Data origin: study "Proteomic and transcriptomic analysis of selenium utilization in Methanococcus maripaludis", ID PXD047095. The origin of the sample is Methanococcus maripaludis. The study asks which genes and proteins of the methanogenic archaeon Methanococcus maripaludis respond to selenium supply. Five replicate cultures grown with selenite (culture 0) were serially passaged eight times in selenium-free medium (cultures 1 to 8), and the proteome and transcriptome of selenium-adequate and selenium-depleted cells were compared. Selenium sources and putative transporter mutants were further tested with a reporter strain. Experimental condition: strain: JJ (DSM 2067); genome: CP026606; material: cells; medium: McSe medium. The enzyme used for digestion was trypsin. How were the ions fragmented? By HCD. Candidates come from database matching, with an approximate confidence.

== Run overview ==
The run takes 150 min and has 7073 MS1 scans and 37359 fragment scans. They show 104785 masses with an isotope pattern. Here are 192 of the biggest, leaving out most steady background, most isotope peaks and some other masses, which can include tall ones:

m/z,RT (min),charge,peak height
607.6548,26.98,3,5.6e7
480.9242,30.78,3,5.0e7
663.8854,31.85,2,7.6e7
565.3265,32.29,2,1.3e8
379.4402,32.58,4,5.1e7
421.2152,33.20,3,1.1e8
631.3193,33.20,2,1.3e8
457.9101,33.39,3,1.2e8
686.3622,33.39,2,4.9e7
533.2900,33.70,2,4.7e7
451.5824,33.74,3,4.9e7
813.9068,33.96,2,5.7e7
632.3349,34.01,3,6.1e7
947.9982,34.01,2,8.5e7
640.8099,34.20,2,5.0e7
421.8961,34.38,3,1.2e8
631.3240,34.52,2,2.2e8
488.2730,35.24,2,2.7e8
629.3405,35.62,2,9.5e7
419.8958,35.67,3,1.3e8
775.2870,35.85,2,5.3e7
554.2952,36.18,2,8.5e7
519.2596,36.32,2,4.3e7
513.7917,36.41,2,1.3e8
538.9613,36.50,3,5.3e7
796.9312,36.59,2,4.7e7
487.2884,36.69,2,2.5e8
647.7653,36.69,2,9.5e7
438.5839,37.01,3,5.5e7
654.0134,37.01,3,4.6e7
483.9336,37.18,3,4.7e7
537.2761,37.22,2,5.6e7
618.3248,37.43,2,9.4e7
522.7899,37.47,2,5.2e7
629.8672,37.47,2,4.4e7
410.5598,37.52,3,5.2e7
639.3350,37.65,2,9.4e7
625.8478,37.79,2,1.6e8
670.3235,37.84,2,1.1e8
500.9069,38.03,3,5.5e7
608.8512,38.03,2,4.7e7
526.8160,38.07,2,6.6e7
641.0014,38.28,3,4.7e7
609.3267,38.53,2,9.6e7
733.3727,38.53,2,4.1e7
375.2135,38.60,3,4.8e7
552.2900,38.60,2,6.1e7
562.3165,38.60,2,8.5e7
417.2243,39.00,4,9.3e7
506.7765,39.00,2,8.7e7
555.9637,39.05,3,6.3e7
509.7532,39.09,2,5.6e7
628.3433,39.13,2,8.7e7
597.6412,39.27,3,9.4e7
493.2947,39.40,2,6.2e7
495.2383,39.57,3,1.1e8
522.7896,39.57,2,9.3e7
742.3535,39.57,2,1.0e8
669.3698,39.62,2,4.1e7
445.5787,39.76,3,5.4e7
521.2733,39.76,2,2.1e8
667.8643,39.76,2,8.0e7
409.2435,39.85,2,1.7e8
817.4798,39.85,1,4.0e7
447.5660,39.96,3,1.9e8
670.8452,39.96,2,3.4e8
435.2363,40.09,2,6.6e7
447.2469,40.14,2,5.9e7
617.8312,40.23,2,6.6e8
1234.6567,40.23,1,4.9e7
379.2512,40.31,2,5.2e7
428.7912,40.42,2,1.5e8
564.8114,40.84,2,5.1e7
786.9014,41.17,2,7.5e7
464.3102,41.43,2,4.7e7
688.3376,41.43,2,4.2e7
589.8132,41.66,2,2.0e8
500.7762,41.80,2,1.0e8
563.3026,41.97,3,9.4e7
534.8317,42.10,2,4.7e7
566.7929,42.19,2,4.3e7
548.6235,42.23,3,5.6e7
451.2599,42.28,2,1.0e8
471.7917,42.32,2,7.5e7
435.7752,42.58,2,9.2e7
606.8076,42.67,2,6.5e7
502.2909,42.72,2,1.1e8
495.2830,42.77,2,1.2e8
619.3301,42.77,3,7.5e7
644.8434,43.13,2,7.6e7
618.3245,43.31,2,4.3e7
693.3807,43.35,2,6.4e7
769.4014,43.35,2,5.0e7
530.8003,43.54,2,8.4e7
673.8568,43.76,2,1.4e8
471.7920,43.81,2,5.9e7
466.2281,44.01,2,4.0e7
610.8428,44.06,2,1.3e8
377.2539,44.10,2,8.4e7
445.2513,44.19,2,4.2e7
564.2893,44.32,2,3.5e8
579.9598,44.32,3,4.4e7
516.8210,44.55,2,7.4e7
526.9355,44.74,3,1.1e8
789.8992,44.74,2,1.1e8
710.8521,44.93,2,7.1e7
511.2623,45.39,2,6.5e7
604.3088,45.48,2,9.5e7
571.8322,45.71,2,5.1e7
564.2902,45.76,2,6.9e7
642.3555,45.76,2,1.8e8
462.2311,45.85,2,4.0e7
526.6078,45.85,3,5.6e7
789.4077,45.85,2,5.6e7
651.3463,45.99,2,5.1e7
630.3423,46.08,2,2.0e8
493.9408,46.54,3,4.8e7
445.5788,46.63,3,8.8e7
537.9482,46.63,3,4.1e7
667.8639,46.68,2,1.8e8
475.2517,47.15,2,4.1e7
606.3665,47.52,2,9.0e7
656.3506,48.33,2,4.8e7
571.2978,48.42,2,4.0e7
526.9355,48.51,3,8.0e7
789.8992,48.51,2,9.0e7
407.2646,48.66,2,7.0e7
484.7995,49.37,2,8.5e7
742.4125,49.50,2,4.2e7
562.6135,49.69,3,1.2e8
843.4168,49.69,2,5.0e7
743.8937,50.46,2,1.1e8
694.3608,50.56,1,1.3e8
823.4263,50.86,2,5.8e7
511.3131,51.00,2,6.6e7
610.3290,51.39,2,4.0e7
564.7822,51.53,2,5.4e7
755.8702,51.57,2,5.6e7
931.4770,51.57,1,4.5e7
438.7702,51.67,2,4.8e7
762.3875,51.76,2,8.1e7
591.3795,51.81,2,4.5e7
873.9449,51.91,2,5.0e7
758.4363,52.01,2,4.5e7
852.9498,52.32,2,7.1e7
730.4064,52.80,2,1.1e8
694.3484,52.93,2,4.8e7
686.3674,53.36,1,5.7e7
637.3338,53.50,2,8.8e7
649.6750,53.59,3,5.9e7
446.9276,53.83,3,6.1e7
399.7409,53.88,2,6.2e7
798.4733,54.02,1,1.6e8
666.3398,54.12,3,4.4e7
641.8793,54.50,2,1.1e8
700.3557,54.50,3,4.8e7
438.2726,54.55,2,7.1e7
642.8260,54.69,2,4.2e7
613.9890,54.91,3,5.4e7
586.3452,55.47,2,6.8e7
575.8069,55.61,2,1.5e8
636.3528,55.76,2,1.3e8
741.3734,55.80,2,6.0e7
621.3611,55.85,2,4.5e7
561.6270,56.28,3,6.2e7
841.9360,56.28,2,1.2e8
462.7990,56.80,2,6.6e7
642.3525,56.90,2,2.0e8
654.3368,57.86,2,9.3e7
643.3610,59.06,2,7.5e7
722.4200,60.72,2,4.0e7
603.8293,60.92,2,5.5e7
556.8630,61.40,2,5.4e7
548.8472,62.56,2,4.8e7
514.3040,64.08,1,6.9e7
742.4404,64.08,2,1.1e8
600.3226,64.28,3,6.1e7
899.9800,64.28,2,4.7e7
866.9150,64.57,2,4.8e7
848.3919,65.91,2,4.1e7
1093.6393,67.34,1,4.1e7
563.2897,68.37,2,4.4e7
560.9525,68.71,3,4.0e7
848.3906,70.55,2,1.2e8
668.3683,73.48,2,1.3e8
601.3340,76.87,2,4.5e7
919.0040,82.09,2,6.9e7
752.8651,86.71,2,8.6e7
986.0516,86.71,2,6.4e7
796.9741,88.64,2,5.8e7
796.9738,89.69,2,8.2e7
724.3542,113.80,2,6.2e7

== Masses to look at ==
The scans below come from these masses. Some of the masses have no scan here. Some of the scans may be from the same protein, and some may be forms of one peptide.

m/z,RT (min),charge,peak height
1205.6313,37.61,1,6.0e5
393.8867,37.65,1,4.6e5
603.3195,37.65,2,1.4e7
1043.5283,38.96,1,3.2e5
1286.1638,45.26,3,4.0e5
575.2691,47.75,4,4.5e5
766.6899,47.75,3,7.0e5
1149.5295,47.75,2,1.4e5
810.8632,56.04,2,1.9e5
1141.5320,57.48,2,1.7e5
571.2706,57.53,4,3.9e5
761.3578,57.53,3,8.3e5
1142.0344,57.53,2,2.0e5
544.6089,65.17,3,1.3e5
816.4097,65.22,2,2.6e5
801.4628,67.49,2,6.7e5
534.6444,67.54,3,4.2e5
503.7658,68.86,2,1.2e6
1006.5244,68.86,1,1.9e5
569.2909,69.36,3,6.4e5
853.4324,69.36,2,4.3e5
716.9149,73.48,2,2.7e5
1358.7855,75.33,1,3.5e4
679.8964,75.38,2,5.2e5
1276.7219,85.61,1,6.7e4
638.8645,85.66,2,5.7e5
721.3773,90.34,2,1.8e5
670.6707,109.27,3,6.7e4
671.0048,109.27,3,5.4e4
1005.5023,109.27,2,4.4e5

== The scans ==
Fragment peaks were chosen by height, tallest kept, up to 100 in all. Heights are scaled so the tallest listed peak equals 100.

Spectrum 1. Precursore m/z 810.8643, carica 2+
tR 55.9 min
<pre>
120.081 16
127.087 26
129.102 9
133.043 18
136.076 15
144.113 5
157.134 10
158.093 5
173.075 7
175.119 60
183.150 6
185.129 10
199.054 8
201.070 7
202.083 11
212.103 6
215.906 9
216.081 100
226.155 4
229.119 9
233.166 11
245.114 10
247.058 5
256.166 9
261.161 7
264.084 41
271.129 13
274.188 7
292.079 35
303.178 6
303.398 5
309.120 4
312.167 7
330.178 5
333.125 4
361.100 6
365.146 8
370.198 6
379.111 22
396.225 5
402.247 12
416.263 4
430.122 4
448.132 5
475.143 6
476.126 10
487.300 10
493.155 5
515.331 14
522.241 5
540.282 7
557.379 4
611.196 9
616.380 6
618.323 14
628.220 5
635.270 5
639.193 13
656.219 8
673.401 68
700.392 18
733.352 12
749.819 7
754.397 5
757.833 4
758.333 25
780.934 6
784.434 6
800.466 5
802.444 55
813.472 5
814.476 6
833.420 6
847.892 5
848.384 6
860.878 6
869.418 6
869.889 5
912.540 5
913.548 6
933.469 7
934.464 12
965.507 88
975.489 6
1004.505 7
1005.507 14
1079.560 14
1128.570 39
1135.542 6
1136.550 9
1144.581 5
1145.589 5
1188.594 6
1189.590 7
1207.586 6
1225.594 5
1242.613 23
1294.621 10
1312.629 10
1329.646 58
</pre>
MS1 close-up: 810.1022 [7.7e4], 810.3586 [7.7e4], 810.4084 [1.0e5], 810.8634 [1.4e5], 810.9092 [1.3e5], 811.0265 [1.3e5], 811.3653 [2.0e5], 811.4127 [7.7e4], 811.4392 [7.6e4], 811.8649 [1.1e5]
Interpreted peaks: y1 = 175.119, y2 = 274.188, y3 = 402.247, y4 = 515.331, y5 = 616.380, y6 = 673.401, y7 = 802.444, y8 = 965.507, y9 = 1128.570, y10 = 1242.613, y11 = 1329.646, b2 = 292.079, b3 = 379.111, b4 = 493.155, b5 = 656.219, y1-NH3 = 158.093, y7-H2O = 784.434, y10-NH3 = 1225.594, y11-NH3 = 1312.629, b3-H2O = 361.100, b4-H2O = 475.143, b4-NH3 = 476.126, b5-NH3 = 639.193, a1 = 133.043, a2 = 264.084, a5 = 628.220, int SN = 202.083, int MSN = 333.125, int SNY = 365.146, imm. Y = 136.076
Matches:
- C(cam)MSNYYEGTLQVR 0.99
Source protein: Nonsense-mediated mRNA decay protein 3 (H0S71_06390, A0A7J9S0R1)

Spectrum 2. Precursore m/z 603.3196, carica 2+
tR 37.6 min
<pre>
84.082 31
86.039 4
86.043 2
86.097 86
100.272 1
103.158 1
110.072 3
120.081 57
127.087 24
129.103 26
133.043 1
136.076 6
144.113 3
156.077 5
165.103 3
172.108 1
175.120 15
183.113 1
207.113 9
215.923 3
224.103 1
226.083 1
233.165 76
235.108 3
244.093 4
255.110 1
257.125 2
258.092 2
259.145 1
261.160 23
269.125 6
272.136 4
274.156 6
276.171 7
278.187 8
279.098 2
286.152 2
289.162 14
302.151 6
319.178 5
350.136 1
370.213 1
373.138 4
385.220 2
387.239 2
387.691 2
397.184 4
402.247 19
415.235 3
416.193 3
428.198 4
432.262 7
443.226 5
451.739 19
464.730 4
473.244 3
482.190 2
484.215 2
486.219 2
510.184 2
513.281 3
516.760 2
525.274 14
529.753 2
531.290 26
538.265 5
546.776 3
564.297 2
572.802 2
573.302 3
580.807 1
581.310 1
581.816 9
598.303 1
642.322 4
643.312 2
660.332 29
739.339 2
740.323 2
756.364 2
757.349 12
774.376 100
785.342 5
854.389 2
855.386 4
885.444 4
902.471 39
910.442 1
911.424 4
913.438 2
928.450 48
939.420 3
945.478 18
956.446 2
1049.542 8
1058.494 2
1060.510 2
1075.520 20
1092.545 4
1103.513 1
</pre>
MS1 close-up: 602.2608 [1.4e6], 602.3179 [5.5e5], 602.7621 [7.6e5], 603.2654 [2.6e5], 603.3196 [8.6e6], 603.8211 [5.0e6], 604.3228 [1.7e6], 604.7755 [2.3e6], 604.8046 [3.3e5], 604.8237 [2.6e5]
Interpreted peaks: y1 = 175.120, y2 = 289.162, y3 = 402.247, y4 = 531.290, y5 = 660.332, y6 = 774.376, y6^2 = 387.691, y7 = 945.478, y7^2 = 473.244, y8 = 1092.545, y8^2 = 546.776, b2 = 261.160, b3 = 432.262, y2-NH3 = 272.136, y3-NH3 = 385.220, y4-H2O = 513.281, y5-H2O = 642.322, y5-NH3 = 643.312, y6-H2O = 756.364, y6-NH3 = 757.349, y7-NH3 = 928.450, y7-NH3^2 = 464.730, y8-NH3 = 1075.520, y8-NH3^2 = 538.265, b3-NH3 = 415.235, a2 = 233.165, int NE-H2O = 226.083, int NE = 244.093, int K(carb)N = 286.152, int FK(carb) = 319.178, int NEE = 373.138, int NEEI = 486.219, imm. L/I = 86.097, imm. F = 120.081
Matches:
- IFK(carb)NEEINR 0.90
Source protein: Nonsense-mediated mRNA decay protein 3 (H0S71_06390, A0A7J9S0R1)

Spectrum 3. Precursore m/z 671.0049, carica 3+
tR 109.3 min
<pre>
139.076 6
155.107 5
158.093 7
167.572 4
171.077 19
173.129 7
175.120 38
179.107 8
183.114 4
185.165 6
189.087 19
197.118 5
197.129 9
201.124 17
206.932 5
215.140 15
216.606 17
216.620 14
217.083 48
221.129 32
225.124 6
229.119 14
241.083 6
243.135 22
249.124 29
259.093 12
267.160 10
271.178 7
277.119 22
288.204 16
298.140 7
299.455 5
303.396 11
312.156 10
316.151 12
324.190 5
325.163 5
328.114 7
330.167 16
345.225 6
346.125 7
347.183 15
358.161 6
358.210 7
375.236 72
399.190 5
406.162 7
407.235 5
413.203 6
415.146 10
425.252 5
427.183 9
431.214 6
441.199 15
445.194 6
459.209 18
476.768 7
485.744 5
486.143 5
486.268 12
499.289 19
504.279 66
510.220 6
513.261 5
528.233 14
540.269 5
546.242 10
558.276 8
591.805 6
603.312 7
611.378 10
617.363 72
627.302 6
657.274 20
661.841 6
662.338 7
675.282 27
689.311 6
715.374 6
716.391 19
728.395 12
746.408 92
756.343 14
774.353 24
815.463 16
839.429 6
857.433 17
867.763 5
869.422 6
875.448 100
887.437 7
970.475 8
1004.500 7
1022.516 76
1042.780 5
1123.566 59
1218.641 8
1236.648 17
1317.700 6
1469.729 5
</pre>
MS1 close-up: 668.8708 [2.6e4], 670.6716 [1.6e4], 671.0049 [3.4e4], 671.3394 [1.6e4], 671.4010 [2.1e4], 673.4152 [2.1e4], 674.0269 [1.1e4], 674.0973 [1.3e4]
Interpreted peaks: y1 = 175.120, y2 = 288.204, y3 = 375.236, y4 = 504.279, y5 = 617.363, y6 = 746.408, y7 = 875.448, y8 = 1022.516, y9 = 1123.566, y10 = 1236.648, b2 = 217.083, b3 = 330.167, b4 = 459.209, b5 = 546.242, b6 = 675.282, b7 = 774.353, b8 = 887.437, y1-NH3 = 158.093, y2-NH3 = 271.178, y3-NH3 = 358.210, y4-H2O = 486.268, y6-H2O = 728.395, y7-H2O = 857.433, y8-H2O = 1004.500, y10-H2O = 1218.641, y11-H2O = 1317.700, b3-H2O = 312.156, b4-H2O = 441.199, b5-H2O = 528.233, b6-H2O = 657.274, b7-H2O = 756.343, b8-H2O = 869.422, b9-H2O = 970.475, a2 = 189.087, a4 = 431.214, int SI-CO = 173.129, int SI-H2O = 183.114, int LT-H2O = 197.129, int SI = 201.124, int LT = 215.140, int TF-CO = 221.129, int LE-H2O = 225.124, int DL = 229.119, int EE-H2O = 241.083, int LE = 243.135, int TF = 249.124, int EE = 259.093, int FE = 277.119, int SEV-H2O = 298.140, int SEV = 316.151, int ESE-H2O = 328.114, int ESE = 346.125, int DLE = 358.161, int FEE = 406.162, int DLES = 445.194
Matches:
- TDLESEVLTFEELESIR with an M+1 precursor 0.99
Source protein: UPF0251 protein MMP0619 (MMP0619, Q6LZK8)

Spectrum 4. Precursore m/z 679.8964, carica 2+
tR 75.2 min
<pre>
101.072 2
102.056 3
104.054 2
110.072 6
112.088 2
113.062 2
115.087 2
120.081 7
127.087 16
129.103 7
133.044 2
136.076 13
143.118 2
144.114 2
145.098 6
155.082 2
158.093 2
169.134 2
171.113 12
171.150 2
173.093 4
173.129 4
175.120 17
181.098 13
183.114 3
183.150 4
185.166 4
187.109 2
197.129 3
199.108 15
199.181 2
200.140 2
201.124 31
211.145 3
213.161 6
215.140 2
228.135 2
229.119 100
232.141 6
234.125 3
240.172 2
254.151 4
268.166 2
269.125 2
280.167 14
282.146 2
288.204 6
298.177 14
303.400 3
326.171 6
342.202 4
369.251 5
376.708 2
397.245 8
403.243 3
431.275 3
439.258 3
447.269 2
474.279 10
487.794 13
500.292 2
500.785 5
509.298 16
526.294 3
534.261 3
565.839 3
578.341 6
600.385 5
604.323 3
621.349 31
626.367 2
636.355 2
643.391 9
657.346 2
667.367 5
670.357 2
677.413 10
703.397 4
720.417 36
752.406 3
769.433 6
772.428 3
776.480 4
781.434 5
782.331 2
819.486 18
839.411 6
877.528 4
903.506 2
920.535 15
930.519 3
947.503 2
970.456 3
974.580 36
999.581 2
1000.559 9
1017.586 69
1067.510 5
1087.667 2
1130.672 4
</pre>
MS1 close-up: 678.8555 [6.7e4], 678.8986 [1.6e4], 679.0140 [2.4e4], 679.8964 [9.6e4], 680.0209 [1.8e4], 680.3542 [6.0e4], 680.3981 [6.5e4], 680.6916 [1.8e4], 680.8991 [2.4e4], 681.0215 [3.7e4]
Interpreted peaks: y1 = 175.120, y2 = 232.141, y3 = 403.243, y4 = 474.279, y5 = 621.349, y6 = 720.417, y7 = 819.486, y8 = 920.535, y9 = 1017.586, y9^2 = 509.298, y10 = 1130.672, y10^2 = 565.839, b2 = 229.119, b3 = 342.202, b4 = 439.258, y1-NH3 = 158.093, y5-NH3 = 604.323, y6-NH3 = 703.397, y8-NH3 = 903.506, y9-H2O = 999.581, y9-NH3 = 1000.559, y9-H2O^2 = 500.292, y9-NH3^2 = 500.785, a2 = 201.124, int PT-CO = 171.113, int PT-H2O = 181.098, int IP-CO = 183.150, int PT = 199.108, int IP = 211.145, int PTV-H2O = 280.167, int PTV = 298.177, int PTVV = 397.245, imm. E = 102.056, imm. R-NH3 = 112.088, imm. F = 120.081
Matches:
- VEIPTVVFAK(carb)GR 0.90
Source protein: Nonsense-mediated mRNA decay protein 3 (H0S71_06390, A0A7J9S0R1)

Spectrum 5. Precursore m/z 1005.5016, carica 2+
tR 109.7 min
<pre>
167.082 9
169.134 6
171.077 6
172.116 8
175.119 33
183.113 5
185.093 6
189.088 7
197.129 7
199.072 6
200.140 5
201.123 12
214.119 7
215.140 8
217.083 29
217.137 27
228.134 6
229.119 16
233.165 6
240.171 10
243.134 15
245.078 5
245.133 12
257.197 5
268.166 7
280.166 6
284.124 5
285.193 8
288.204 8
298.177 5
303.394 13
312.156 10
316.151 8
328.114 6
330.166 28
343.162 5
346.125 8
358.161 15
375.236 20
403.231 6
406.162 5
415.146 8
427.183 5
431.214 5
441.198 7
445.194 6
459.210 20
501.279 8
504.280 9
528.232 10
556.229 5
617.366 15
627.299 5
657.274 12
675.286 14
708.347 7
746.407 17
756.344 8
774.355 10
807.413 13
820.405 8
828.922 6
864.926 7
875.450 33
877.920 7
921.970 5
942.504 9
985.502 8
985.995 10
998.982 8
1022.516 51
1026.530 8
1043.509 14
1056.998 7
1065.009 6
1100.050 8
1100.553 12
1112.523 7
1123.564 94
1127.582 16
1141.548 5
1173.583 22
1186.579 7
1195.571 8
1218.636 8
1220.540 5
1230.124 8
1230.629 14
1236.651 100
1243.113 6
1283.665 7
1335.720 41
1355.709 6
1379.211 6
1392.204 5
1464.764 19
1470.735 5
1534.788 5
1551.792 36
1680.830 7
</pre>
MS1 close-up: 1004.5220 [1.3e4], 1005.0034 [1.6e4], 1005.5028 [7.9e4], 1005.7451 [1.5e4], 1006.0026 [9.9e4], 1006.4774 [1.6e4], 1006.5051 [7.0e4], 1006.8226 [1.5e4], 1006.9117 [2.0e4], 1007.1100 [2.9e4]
Interpreted peaks: y1 = 175.119, y2 = 288.204, y3 = 375.236, y4 = 504.280, y5 = 617.366, y6 = 746.407, y7 = 875.450, y8 = 1022.516, y9 = 1123.564, y10 = 1236.651, y11 = 1335.720, y12 = 1464.764, y13 = 1551.792, y14 = 1680.830, b2 = 217.083, b3 = 330.166, b4 = 459.210, b6 = 675.286, b7 = 774.355, y10-H2O = 1218.636, b2-H2O = 199.072, b3-H2O = 312.156, b4-H2O = 441.198, b5-H2O = 528.232, b6-H2O = 657.274, b7-H2O = 756.344, a2 = 189.088, a4 = 431.214, int SI-H2O = 183.113, int LT-H2O = 197.129, int SI = 201.123, int LT = 215.140, int DL = 229.119, int LE = 243.134, int SEV = 316.151, int ESE-H2O = 328.114, int ESE = 346.125, int DLE = 358.161, int FEE = 406.162, int DLES = 445.194
Matches:
- TDLESEVLTFEELESIR 0.99
Source protein: UPF0251 protein MMP0619 (MMP0619, Q6LZK8)

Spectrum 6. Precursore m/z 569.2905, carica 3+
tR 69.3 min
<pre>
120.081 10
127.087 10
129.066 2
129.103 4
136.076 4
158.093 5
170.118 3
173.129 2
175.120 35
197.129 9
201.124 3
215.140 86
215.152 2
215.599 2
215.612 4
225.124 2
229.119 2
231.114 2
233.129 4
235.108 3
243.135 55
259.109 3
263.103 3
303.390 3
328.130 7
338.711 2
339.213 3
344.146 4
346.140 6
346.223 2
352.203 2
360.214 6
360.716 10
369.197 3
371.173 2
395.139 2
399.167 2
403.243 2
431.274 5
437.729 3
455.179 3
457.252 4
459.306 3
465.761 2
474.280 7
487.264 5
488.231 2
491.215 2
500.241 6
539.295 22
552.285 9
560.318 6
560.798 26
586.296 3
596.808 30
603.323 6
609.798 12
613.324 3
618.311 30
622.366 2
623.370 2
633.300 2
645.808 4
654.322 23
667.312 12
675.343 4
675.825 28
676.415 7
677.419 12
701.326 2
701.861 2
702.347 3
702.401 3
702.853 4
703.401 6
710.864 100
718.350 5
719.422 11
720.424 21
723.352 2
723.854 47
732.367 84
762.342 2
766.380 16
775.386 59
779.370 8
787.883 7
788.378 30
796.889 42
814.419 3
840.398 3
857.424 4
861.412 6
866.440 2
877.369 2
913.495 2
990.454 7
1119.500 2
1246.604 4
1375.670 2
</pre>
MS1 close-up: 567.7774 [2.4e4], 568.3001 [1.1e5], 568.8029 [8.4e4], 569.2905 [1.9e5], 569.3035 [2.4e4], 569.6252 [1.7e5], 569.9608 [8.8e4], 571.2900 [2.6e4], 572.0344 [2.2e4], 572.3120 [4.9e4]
Interpreted peaks: y1 = 175.120, y2 = 346.223, y3 = 403.243, y4 = 474.280, y5 = 603.323, y6 = 718.350, y7^2 = 437.729, y8^2 = 487.264, y9^2 = 560.798, y10^2 = 618.311, y11^2 = 675.825, y12^2 = 732.367, y13^2 = 796.889, b2 = 243.135, b13^2 = 766.380, y1-NH3 = 158.093, y4-NH3 = 457.252, y5-NH3 = 586.296, y6-NH3 = 701.326, y7-NH3 = 857.424, y9-NH3^2 = 552.285, y10-NH3^2 = 609.798, y11-NH3^2 = 667.312, y12-NH3^2 = 723.854, y13-H2O^2 = 787.883, y13-NH3^2 = 788.378, b2-H2O = 225.124, a2 = 215.140, int AG = 129.066, int LD-CO = 201.124, int LD = 229.119, int DF-CO = 235.108, int DF = 263.103, int LDD = 344.146, int LDDF = 491.215, imm. F = 120.081
Matches:
- IELDDFVRDEAGK(carb)R 0.90
Source protein: Nonsense-mediated mRNA decay protein 3 (H0S71_06390, A0A7J9S0R1)

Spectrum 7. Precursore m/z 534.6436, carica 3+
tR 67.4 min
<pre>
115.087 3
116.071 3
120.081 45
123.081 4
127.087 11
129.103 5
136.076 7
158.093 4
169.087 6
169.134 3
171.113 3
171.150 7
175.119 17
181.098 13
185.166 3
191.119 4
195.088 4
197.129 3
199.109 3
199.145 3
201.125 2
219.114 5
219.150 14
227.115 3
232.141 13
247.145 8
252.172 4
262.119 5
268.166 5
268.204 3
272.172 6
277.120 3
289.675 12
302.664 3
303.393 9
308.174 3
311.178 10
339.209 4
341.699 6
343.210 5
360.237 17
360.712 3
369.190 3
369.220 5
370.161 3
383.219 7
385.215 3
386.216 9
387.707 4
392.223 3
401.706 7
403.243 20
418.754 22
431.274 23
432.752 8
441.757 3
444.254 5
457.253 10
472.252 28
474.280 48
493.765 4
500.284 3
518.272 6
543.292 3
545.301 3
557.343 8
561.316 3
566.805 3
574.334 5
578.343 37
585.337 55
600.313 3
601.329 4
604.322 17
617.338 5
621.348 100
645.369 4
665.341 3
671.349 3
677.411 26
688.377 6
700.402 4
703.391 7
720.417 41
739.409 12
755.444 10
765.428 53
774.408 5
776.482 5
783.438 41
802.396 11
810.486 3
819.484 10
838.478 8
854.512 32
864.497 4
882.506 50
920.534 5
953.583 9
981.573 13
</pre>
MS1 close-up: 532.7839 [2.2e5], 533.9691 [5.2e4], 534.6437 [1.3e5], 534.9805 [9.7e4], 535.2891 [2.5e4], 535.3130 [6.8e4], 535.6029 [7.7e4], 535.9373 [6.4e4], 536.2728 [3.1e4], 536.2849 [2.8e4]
Compared with scan 4, the neutral mass is about 243.13 Da heavier. Recurring here: that scan's y1, y2, y3, y4, y5, y6, y7 and y8. Moved by the same mass: scan 4's b2 to 472.252 (b4 here), b3 to 585.337 (b5 here).
Interpreted peaks: y1 = 175.119, y2 = 232.141, y3 = 403.243, y4 = 474.280, y5 = 621.348, y5^2 = 311.178, y6 = 720.417, y6^2 = 360.712, y7 = 819.484, y8 = 920.534, b3 = 343.210, b4 = 472.252, b5 = 585.337, b6^2 = 341.699, b7 = 783.438, b7^2 = 392.223, b8 = 882.506, b8^2 = 441.757, b9 = 981.573, y1-NH3 = 158.093, y3-NH3 = 386.216, y4-NH3 = 457.253, y5-NH3 = 604.322, y5-NH3^2 = 302.664, y6-NH3 = 703.391, b2-NH3 = 227.115, b7-H2O = 765.428, b7-H2O^2 = 383.219, b8-H2O = 864.497, b8-H2O^2 = 432.752, a5 = 557.343, a7 = 755.444, a8 = 854.512, a9 = 953.583, int PT-CO = 171.113, int VV-CO = 171.150, int PT-H2O = 181.098, int FA-CO = 191.119, int PT = 199.109, int VV = 199.145, int TV = 201.125, int FA = 219.114, int VF-CO = 219.150, int VF = 247.145, imm. F = 120.081
Matches:
- SRVEIPTVVFAK(carb)GR 0.90
Source protein: Nonsense-mediated mRNA decay protein 3 (H0S71_06390, A0A7J9S0R1)

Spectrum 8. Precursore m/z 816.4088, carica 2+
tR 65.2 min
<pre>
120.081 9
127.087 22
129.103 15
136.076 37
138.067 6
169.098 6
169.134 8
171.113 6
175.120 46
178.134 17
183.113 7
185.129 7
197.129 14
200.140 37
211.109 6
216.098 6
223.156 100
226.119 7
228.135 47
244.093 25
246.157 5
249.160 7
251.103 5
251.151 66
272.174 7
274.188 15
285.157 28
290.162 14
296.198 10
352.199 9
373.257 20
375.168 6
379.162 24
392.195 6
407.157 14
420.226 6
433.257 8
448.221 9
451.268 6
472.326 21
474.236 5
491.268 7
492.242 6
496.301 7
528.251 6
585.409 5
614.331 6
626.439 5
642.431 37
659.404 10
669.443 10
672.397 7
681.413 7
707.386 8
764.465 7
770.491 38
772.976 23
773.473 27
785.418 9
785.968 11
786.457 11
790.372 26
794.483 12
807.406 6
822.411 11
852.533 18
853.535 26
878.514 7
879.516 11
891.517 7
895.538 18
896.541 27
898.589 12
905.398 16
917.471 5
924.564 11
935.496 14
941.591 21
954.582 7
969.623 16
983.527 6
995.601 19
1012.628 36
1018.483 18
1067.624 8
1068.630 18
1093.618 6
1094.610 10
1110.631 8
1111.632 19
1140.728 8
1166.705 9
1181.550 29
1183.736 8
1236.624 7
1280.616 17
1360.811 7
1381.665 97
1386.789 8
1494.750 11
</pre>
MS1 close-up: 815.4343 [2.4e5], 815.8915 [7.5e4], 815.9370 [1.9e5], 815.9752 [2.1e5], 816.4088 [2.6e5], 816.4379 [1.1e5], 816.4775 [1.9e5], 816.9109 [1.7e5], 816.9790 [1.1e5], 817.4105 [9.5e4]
Interpreted peaks: y1 = 175.120, y2 = 272.174, y6 = 790.372, y7 = 905.398, y8 = 1018.483, y9 = 1181.550, y10 = 1280.616, y11 = 1381.665, y12 = 1494.750, b2 = 251.151, b3 = 352.199, b4 = 451.268, b5 = 614.331, b4-H2O = 433.257, a2 = 223.156, prec-H2O^2 = 807.406, imm. Y = 136.076
Matches:
- HITVYLDMVQC(cam)PR 0.99
Source protein: Nonsense-mediated mRNA decay protein 3 (H0S71_06390, A0A7J9S0R1)

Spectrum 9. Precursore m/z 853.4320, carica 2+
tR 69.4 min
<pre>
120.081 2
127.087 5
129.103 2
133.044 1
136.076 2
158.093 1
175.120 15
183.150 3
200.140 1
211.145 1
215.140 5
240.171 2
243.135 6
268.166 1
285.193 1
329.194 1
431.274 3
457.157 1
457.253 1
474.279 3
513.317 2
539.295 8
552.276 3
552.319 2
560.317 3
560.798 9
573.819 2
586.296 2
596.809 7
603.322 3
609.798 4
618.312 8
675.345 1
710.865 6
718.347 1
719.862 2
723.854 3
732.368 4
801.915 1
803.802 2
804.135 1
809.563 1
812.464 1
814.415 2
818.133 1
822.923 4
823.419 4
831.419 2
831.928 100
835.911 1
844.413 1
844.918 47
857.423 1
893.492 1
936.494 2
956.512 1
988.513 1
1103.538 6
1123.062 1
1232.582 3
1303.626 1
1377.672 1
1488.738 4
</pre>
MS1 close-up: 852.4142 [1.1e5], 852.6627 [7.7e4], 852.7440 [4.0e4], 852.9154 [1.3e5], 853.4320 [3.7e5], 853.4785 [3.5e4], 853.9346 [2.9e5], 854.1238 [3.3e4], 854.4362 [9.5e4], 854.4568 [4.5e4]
Same neutral mass as scan 6, in a different charge state and at about the same time. Shared peaks include scan 6's b2, y1, y4, y5, y6, y9^2, y10^2 and y12^2.
Interpreted peaks: y1 = 175.120, y4 = 474.279, y5 = 603.322, y6 = 718.347, y9^2 = 560.798, y10^2 = 618.312, y12^2 = 732.368, b2 = 243.135, b8 = 988.513, b9 = 1103.538, b9^2 = 552.276, b10 = 1232.582, b11 = 1303.626, y1-NH3 = 158.093, y2-NH3 = 329.194, y4-NH3 = 457.253, y5-NH3 = 586.296, y7-NH3 = 857.423, y10-NH3^2 = 609.798, y12-NH3^2 = 723.854, a2 = 215.140, prec-NH3^2 = 844.918, imm. F = 120.081
Matches:
- IELDDFVRDEAGK(carb)R 0.85
Source protein: Nonsense-mediated mRNA decay protein 3 (H0S71_06390, A0A7J9S0R1)

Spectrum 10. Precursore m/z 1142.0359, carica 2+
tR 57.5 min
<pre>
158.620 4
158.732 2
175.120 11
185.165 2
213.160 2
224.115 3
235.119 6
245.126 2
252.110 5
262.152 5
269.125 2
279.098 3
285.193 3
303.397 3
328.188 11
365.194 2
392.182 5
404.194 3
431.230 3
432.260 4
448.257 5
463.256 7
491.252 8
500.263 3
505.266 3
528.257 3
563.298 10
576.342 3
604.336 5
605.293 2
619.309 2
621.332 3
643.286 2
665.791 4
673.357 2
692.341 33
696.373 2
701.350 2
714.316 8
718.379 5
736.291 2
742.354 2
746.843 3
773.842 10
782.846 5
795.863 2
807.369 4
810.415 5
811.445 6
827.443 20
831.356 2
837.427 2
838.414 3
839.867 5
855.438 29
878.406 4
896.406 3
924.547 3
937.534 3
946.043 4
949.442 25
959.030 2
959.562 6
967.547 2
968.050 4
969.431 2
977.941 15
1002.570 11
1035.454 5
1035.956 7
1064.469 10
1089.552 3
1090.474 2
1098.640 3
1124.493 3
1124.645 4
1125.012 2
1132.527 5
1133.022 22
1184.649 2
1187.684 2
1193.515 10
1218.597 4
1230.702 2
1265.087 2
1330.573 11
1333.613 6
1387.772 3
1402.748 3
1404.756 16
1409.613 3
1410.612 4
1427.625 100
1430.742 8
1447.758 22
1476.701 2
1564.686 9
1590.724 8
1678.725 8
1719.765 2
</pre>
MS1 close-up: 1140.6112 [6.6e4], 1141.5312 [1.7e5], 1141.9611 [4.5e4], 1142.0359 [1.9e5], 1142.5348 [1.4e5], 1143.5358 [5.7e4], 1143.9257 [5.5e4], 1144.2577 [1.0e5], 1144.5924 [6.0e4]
Interpreted peaks: y1 = 175.120, y2 = 262.152, y4 = 432.260, y5 = 563.298, y6 = 692.341, y7 = 807.369, y8 = 878.406, y9 = 949.442, y10 = 1064.469, y11 = 1193.515, y12 = 1330.573, y12^2 = 665.791, y13 = 1427.625, y13^2 = 714.316, y14 = 1564.686, y14^2 = 782.846, y15 = 1678.725, y15^2 = 839.867, y16^2 = 896.406, y17^2 = 977.941, y18^2 = 1035.454, b2 = 213.160, b3 = 328.188, b4 = 491.252, b5 = 604.336, b6 = 718.379, b7 = 855.438, b9 = 1089.552, b10 = 1218.597, b11 = 1333.613, b14 = 1590.724, b14^2 = 795.863, b15 = 1719.765, y2-NH3 = 245.126, y13-H2O = 1409.613, y14-H2O^2 = 773.842, y15-NH3^2 = 831.356, y17-NH3^2 = 969.431, b6-NH3 = 701.350, b7-H2O = 837.427, b7-NH3 = 838.414, a2 = 185.165, a4 = 463.256, a5 = 576.342, a7 = 827.443, prec-H2O^2 = 1132.527, prec-NH3^2 = 1133.022, int NH-CO = 224.115, int HP = 235.119, int NH = 252.110, int DY = 279.098, int LNH = 365.194, int DYL = 392.182, int YLNH = 528.257, y18^2 isotope = 1035.956, y13-H2O isotope = 1410.612
Matches:
- LVDYLNHPHEDAADEMGISR with an M+1 precursor 0.99
Source protein: UPF0251 protein MMP0619 (MMP0619, Q6LZK8)

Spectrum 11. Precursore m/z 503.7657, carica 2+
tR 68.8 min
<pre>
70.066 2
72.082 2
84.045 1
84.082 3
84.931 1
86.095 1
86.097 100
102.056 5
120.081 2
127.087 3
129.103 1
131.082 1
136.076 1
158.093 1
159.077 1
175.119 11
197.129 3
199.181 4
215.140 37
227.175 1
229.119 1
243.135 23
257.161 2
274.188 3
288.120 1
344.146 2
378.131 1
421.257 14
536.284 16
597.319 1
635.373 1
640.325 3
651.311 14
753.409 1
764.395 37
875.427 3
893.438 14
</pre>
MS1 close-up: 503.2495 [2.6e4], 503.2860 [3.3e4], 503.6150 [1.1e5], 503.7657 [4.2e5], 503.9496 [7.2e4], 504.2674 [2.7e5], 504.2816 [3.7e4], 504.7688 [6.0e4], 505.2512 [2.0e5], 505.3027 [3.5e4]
Interpreted peaks: y1 = 175.119, y2 = 274.188, y3 = 421.257, y4 = 536.284, y5 = 651.311, y6 = 764.395, y7 = 893.438, b2 = 243.135, y1-NH3 = 158.093, y2-NH3 = 257.161, y7-H2O = 875.427, a2 = 215.140, int LD = 229.119, int LDD = 344.146, int DDF = 378.131, imm. V = 72.082, imm. E-H2O = 84.045, imm. L/I = 86.097, imm. E = 102.056, imm. F = 120.081
Matches:
- IELDDFVR 0.99
Source protein: Nonsense-mediated mRNA decay protein 3 (H0S71_06390, A0A7J9S0R1)

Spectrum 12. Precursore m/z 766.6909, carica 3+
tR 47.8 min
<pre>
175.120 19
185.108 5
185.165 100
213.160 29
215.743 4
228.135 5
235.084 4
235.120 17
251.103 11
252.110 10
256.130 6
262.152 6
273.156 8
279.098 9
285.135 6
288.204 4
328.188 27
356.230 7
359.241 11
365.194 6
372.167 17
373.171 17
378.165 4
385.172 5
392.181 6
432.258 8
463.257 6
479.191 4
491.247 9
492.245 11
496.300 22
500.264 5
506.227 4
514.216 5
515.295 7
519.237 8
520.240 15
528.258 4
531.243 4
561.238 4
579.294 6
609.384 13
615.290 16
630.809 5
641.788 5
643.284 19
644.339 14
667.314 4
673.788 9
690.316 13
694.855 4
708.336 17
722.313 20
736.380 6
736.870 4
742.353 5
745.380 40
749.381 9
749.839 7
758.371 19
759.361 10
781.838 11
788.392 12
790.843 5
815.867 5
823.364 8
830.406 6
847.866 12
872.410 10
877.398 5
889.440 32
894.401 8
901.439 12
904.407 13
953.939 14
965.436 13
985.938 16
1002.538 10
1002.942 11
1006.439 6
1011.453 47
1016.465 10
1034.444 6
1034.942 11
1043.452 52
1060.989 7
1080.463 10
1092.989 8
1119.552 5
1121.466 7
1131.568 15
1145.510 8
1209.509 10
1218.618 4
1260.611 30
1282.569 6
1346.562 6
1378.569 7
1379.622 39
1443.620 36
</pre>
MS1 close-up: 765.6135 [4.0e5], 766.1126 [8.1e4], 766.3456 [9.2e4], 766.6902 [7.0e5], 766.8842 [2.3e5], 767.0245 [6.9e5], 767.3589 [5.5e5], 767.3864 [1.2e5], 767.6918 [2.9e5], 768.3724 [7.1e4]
Interpreted peaks: y1 = 175.120, y2 = 262.152, y4 = 432.258, y5 = 579.294, y6 = 708.336, y7 = 823.364, y8 = 894.401, y9 = 965.436, y10 = 1080.463, y11 = 1209.509, y12 = 1346.562, y12^2 = 673.788, y13 = 1443.620, y13^2 = 722.313, y14^2 = 790.843, y15^2 = 847.866, y16^2 = 904.407, y17^2 = 985.938, y18^2 = 1043.452, y19^2 = 1092.989, b2 = 213.160, b3 = 328.188, b4 = 491.247, b11^2 = 667.314, y5-CH4SO = 515.295, y6-CH4SO = 644.339, y7-CH4SO = 759.361, y8-CH4SO = 830.406, y9-CH4SO = 901.439, y10-CH4SO = 1016.465, y11-CH4SO = 1145.510, y12-CH4SO = 1282.569, y12-CH4SO^2 = 641.788, y13-CH4SO = 1379.622, y13-CH4SO^2 = 690.316, y14-H2O^2 = 781.838, y15-CH4SO^2 = 815.867, y16-CH4SO^2 = 872.410, y17-CH4SO^2 = 953.939, y18-CH4SO^2 = 1011.453, y18-H2O^2 = 1034.444, y18-NH3^2 = 1034.942, y19-CH4SO^2 = 1060.989, a2 = 185.165, a4 = 463.257, int LNH = 365.194, int VDY = 378.165, int DYL = 392.181, int PHED = 479.191, int DYLN = 506.227, int YLNH = 528.258
Matches:
- LVDYLNHPHEDAADEM(ox)GISR 0.99
Source protein: UPF0251 protein MMP0619 (MMP0619, Q6LZK8)

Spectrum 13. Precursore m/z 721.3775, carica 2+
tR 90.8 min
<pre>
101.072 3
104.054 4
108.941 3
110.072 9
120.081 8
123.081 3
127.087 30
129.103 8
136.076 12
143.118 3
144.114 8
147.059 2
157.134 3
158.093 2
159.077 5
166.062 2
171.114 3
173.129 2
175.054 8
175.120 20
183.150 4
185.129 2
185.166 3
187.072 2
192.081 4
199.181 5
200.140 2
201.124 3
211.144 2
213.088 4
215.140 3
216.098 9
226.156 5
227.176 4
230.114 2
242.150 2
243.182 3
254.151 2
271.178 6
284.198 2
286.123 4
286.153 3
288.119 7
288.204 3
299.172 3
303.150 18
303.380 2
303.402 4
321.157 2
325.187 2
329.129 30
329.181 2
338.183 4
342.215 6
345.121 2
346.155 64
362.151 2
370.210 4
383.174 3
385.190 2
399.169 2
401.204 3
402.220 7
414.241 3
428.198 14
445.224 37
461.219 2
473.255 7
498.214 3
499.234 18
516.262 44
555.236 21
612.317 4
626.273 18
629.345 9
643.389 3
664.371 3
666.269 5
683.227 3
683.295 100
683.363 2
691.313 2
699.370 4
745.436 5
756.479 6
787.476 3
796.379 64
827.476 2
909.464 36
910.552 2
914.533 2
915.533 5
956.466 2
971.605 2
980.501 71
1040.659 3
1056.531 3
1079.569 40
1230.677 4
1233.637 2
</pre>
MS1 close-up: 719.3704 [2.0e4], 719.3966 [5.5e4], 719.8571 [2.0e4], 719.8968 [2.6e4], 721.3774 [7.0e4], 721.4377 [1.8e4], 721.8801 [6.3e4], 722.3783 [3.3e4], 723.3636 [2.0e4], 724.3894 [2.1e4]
Interpreted peaks: none
Matches: no peptide assigned

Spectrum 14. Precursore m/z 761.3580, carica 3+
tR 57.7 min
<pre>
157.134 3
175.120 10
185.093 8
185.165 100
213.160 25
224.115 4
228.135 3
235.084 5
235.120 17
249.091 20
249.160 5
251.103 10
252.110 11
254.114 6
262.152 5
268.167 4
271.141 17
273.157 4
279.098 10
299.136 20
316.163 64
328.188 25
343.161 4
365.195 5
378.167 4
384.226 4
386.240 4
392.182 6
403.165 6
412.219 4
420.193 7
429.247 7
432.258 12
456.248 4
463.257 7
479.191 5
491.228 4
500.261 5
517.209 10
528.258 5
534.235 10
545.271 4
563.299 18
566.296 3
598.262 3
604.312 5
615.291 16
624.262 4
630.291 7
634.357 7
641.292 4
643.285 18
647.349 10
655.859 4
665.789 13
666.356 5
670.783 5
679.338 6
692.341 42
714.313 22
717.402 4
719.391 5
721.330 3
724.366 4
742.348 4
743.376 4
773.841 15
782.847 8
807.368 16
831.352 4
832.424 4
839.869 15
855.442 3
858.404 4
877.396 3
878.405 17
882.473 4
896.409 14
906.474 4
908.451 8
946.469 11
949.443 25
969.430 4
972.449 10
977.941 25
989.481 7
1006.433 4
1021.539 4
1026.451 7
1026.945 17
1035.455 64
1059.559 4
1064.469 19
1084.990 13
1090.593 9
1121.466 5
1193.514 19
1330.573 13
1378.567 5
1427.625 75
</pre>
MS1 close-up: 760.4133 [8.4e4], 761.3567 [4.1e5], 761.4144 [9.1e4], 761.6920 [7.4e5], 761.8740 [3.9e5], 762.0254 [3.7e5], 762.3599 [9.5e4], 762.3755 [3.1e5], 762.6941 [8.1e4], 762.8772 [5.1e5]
Relative to scan 12, this peptide measures about 16.00 Da lighter. Shared peaks include scan 12's b2, b3, y1, y2 and y4. Moved by the same mass: that scan's y5 to 563.299, y6 to 692.341, y7 to 807.368, y8 to 878.405, y9 to 949.443.
Interpreted peaks: y1 = 175.120, y2 = 262.152, y4 = 432.258, y5 = 563.299, y6 = 692.341, y7 = 807.368, y8 = 878.405, y9 = 949.443, y10 = 1064.469, y11 = 1193.514, y12 = 1330.573, y12^2 = 665.789, y13 = 1427.625, y13^2 = 714.313, y14^2 = 782.847, y15^2 = 839.869, y16^2 = 896.409, y17^2 = 977.941, y18^2 = 1035.455, y19^2 = 1084.990, b2 = 213.160, b3 = 328.188, b7 = 855.442, y14-H2O^2 = 773.841, y15-NH3^2 = 831.352, y17-NH3^2 = 969.430, y18-H2O^2 = 1026.451, y18-NH3^2 = 1026.945, a2 = 185.165, int NH-CO = 224.115, int LN = 228.135, int HP = 235.120, int DY-CO = 251.103, int NH = 252.110, int DY = 279.098, int LNH = 365.195, int VDY = 378.167, int DYL = 392.182, int PHED = 479.191, int YLNH = 528.258
Matches:
- LVDYLNHPHEDAADEMGISR 0.99
Source protein: UPF0251 protein MMP0619 (MMP0619, Q6LZK8)

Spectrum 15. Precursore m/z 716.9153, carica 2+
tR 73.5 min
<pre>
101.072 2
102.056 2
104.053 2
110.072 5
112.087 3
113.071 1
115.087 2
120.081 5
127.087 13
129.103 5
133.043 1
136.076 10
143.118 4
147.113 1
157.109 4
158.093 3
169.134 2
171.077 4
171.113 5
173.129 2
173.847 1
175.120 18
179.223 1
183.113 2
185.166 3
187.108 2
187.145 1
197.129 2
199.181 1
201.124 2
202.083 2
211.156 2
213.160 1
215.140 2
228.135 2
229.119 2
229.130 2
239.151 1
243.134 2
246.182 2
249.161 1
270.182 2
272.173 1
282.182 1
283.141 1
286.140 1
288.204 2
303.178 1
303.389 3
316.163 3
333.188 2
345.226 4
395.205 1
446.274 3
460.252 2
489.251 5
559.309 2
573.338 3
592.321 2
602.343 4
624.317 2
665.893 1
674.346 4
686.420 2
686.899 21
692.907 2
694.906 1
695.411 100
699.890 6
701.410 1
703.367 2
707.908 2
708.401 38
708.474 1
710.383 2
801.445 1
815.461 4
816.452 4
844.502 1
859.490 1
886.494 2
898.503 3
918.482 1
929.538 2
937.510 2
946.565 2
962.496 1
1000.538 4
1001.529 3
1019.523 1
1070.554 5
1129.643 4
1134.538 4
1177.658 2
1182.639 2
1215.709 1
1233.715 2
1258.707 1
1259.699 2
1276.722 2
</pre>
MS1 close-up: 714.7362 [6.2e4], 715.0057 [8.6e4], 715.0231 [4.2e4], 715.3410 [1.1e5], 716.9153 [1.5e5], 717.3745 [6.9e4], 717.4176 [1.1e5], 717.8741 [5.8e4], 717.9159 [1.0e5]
Interpreted peaks: y1 = 175.120, y3 = 333.188, y7 = 844.502, y9 = 1177.658, y10 = 1276.722, b5 = 703.367, b6 = 816.452, b7 = 929.538, b10 = 1258.707, y1-H2O = 157.109, y1-NH3 = 158.093, y2-NH3 = 229.130, y3-NH3 = 316.163, y10-NH3 = 1259.699, b2-NH3 = 239.151, prec-H2O^2 = 707.908, prec-NH3^2 = 708.401, imm. R-NH3 = 112.087, imm. F = 120.081
Matches:
- RVFWNILK(carb)SAR 0.75
Source protein: UPF0251 protein MMP0619 (MMP0619, Q6LZK8) (or a close relative), if the peptide is right

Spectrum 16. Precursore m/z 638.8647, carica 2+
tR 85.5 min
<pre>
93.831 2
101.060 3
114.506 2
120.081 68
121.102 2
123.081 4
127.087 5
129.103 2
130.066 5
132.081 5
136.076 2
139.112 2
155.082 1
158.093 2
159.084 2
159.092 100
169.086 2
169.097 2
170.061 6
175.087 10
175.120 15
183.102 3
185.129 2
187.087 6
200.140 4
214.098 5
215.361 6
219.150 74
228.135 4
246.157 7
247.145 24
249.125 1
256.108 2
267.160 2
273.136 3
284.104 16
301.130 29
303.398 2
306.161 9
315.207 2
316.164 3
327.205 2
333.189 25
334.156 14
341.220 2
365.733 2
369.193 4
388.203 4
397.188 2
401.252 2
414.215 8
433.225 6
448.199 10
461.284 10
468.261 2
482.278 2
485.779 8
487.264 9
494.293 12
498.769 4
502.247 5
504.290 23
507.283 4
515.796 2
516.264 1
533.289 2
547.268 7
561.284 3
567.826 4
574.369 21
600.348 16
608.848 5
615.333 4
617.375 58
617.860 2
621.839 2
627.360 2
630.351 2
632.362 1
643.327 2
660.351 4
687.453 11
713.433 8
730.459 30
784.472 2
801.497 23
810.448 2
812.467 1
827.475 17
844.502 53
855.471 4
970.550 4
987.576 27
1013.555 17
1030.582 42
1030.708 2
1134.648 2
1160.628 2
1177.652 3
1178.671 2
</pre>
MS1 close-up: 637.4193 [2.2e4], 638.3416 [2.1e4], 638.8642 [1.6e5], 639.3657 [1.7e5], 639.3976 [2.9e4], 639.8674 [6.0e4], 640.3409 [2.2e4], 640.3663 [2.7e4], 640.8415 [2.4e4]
Interpreted peaks: y1 = 175.120, y2 = 246.157, y3 = 333.189, y4 = 504.290, y5 = 617.375, y6 = 730.459, y6^2 = 365.733, y7 = 844.502, y8 = 1030.582, y8^2 = 515.796, y9 = 1177.652, b2 = 247.145, b3 = 433.225, b4 = 547.268, b5 = 660.351, y1-NH3 = 158.093, y3-NH3 = 316.164, y4-NH3 = 487.264, y5-NH3 = 600.348, y6-NH3 = 713.433, y7-NH3 = 827.475, y9-NH3 = 1160.628, b5-NH3 = 643.327, b8-H2O = 1013.555, b8-H2O^2 = 507.283, a2 = 219.150, a5 = 632.362, prec-NH3^2 = 630.351, int NI-CO = 200.140, int NI = 228.135, int WN-CO = 273.136, int WN = 301.130, int FW-CO = 306.161, int FW = 334.156, int NIL = 341.220, int WNI = 414.215, int FWN = 448.199, int FWNI = 561.284, imm. F = 120.081, imm. W = 159.092
Matches:
- VFWNILK(carb)SAR 0.90
Source protein: UPF0251 protein MMP0619 (MMP0619, Q6LZK8) (or a close relative)

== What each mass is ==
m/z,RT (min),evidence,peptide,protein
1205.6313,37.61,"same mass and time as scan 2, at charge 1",IFK(carb)NEEINR,Nonsense-mediated mRNA decay protein 3 (A0A7J9S0R1)
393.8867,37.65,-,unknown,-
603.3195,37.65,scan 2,IFK(carb)NEEINR,Nonsense-mediated mRNA decay protein 3 (A0A7J9S0R1)
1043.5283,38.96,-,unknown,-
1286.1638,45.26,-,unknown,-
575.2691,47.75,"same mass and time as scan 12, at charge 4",LVDYLNHPHEDAADEM(ox)GISR,MMP0619
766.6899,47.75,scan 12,LVDYLNHPHEDAADEM(ox)GISR,MMP0619
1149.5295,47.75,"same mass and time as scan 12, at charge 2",LVDYLNHPHEDAADEM(ox)GISR,MMP0619
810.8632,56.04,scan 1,C(cam)MSNYYEGTLQVR,Nonsense-mediated mRNA decay protein 3 (A0A7J9S0R1)
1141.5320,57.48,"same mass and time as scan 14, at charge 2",LVDYLNHPHEDAADEMGISR,MMP0619
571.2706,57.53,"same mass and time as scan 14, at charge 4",LVDYLNHPHEDAADEMGISR,MMP0619
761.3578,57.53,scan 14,LVDYLNHPHEDAADEMGISR,MMP0619
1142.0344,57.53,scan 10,LVDYLNHPHEDAADEMGISR with an M+1 precursor,MMP0619
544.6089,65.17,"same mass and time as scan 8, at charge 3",HITVYLDMVQC(cam)PR,Nonsense-mediated mRNA decay protein 3 (A0A7J9S0R1)
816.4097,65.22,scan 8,HITVYLDMVQC(cam)PR,Nonsense-mediated mRNA decay protein 3 (A0A7J9S0R1)
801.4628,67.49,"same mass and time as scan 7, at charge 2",SRVEIPTVVFAK(carb)GR,Nonsense-mediated mRNA decay protein 3 (A0A7J9S0R1)
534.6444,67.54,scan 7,SRVEIPTVVFAK(carb)GR,Nonsense-mediated mRNA decay protein 3 (A0A7J9S0R1)
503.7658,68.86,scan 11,IELDDFVR,Nonsense-mediated mRNA decay protein 3 (A0A7J9S0R1)
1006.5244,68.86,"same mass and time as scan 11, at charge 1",IELDDFVR,Nonsense-mediated mRNA decay protein 3 (A0A7J9S0R1)
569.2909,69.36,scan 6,IELDDFVRDEAGK(carb)R,Nonsense-mediated mRNA decay protein 3 (A0A7J9S0R1)
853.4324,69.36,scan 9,IELDDFVRDEAGK(carb)R,Nonsense-mediated mRNA decay protein 3 (A0A7J9S0R1)
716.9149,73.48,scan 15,RVFWNILK(carb)SAR (uncertain),"MMP0619 (or a close relative), if the peptide is right"
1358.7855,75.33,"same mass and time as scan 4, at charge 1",VEIPTVVFAK(carb)GR,Nonsense-mediated mRNA decay protein 3 (A0A7J9S0R1)
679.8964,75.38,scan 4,VEIPTVVFAK(carb)GR,Nonsense-mediated mRNA decay protein 3 (A0A7J9S0R1)
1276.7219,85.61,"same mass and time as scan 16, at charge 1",VFWNILK(carb)SAR,MMP0619 (or a close relative)
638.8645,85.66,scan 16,VFWNILK(carb)SAR,MMP0619 (or a close relative)
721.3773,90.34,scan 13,unknown,-
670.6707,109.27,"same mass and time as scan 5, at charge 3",TDLESEVLTFEELESIR,MMP0619
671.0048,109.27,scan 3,TDLESEVLTFEELESIR with an M+1 precursor,MMP0619
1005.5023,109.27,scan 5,TDLESEVLTFEELESIR,MMP0619

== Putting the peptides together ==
- Scans 1, 2, 4, 6, 7, 8, 9 and 11: 7 peptides of Nonsense-mediated mRNA decay protein 3 (H0S71_06390, A0A7J9S0R1). These scans cover residues 101-114, 127-139, 143-155, 167-180 and 348-356 of its 362 residues.
- Scans 3, 5, 10, 12, 14 and 16: 3 peptides of UPF0251 protein MMP0619 (MMP0619, Q6LZK8). These scans cover residues 31-67 and 69-78 of its 131 residues. 1 of the peptides could also come from a close relative. Scan 15 may belong here too.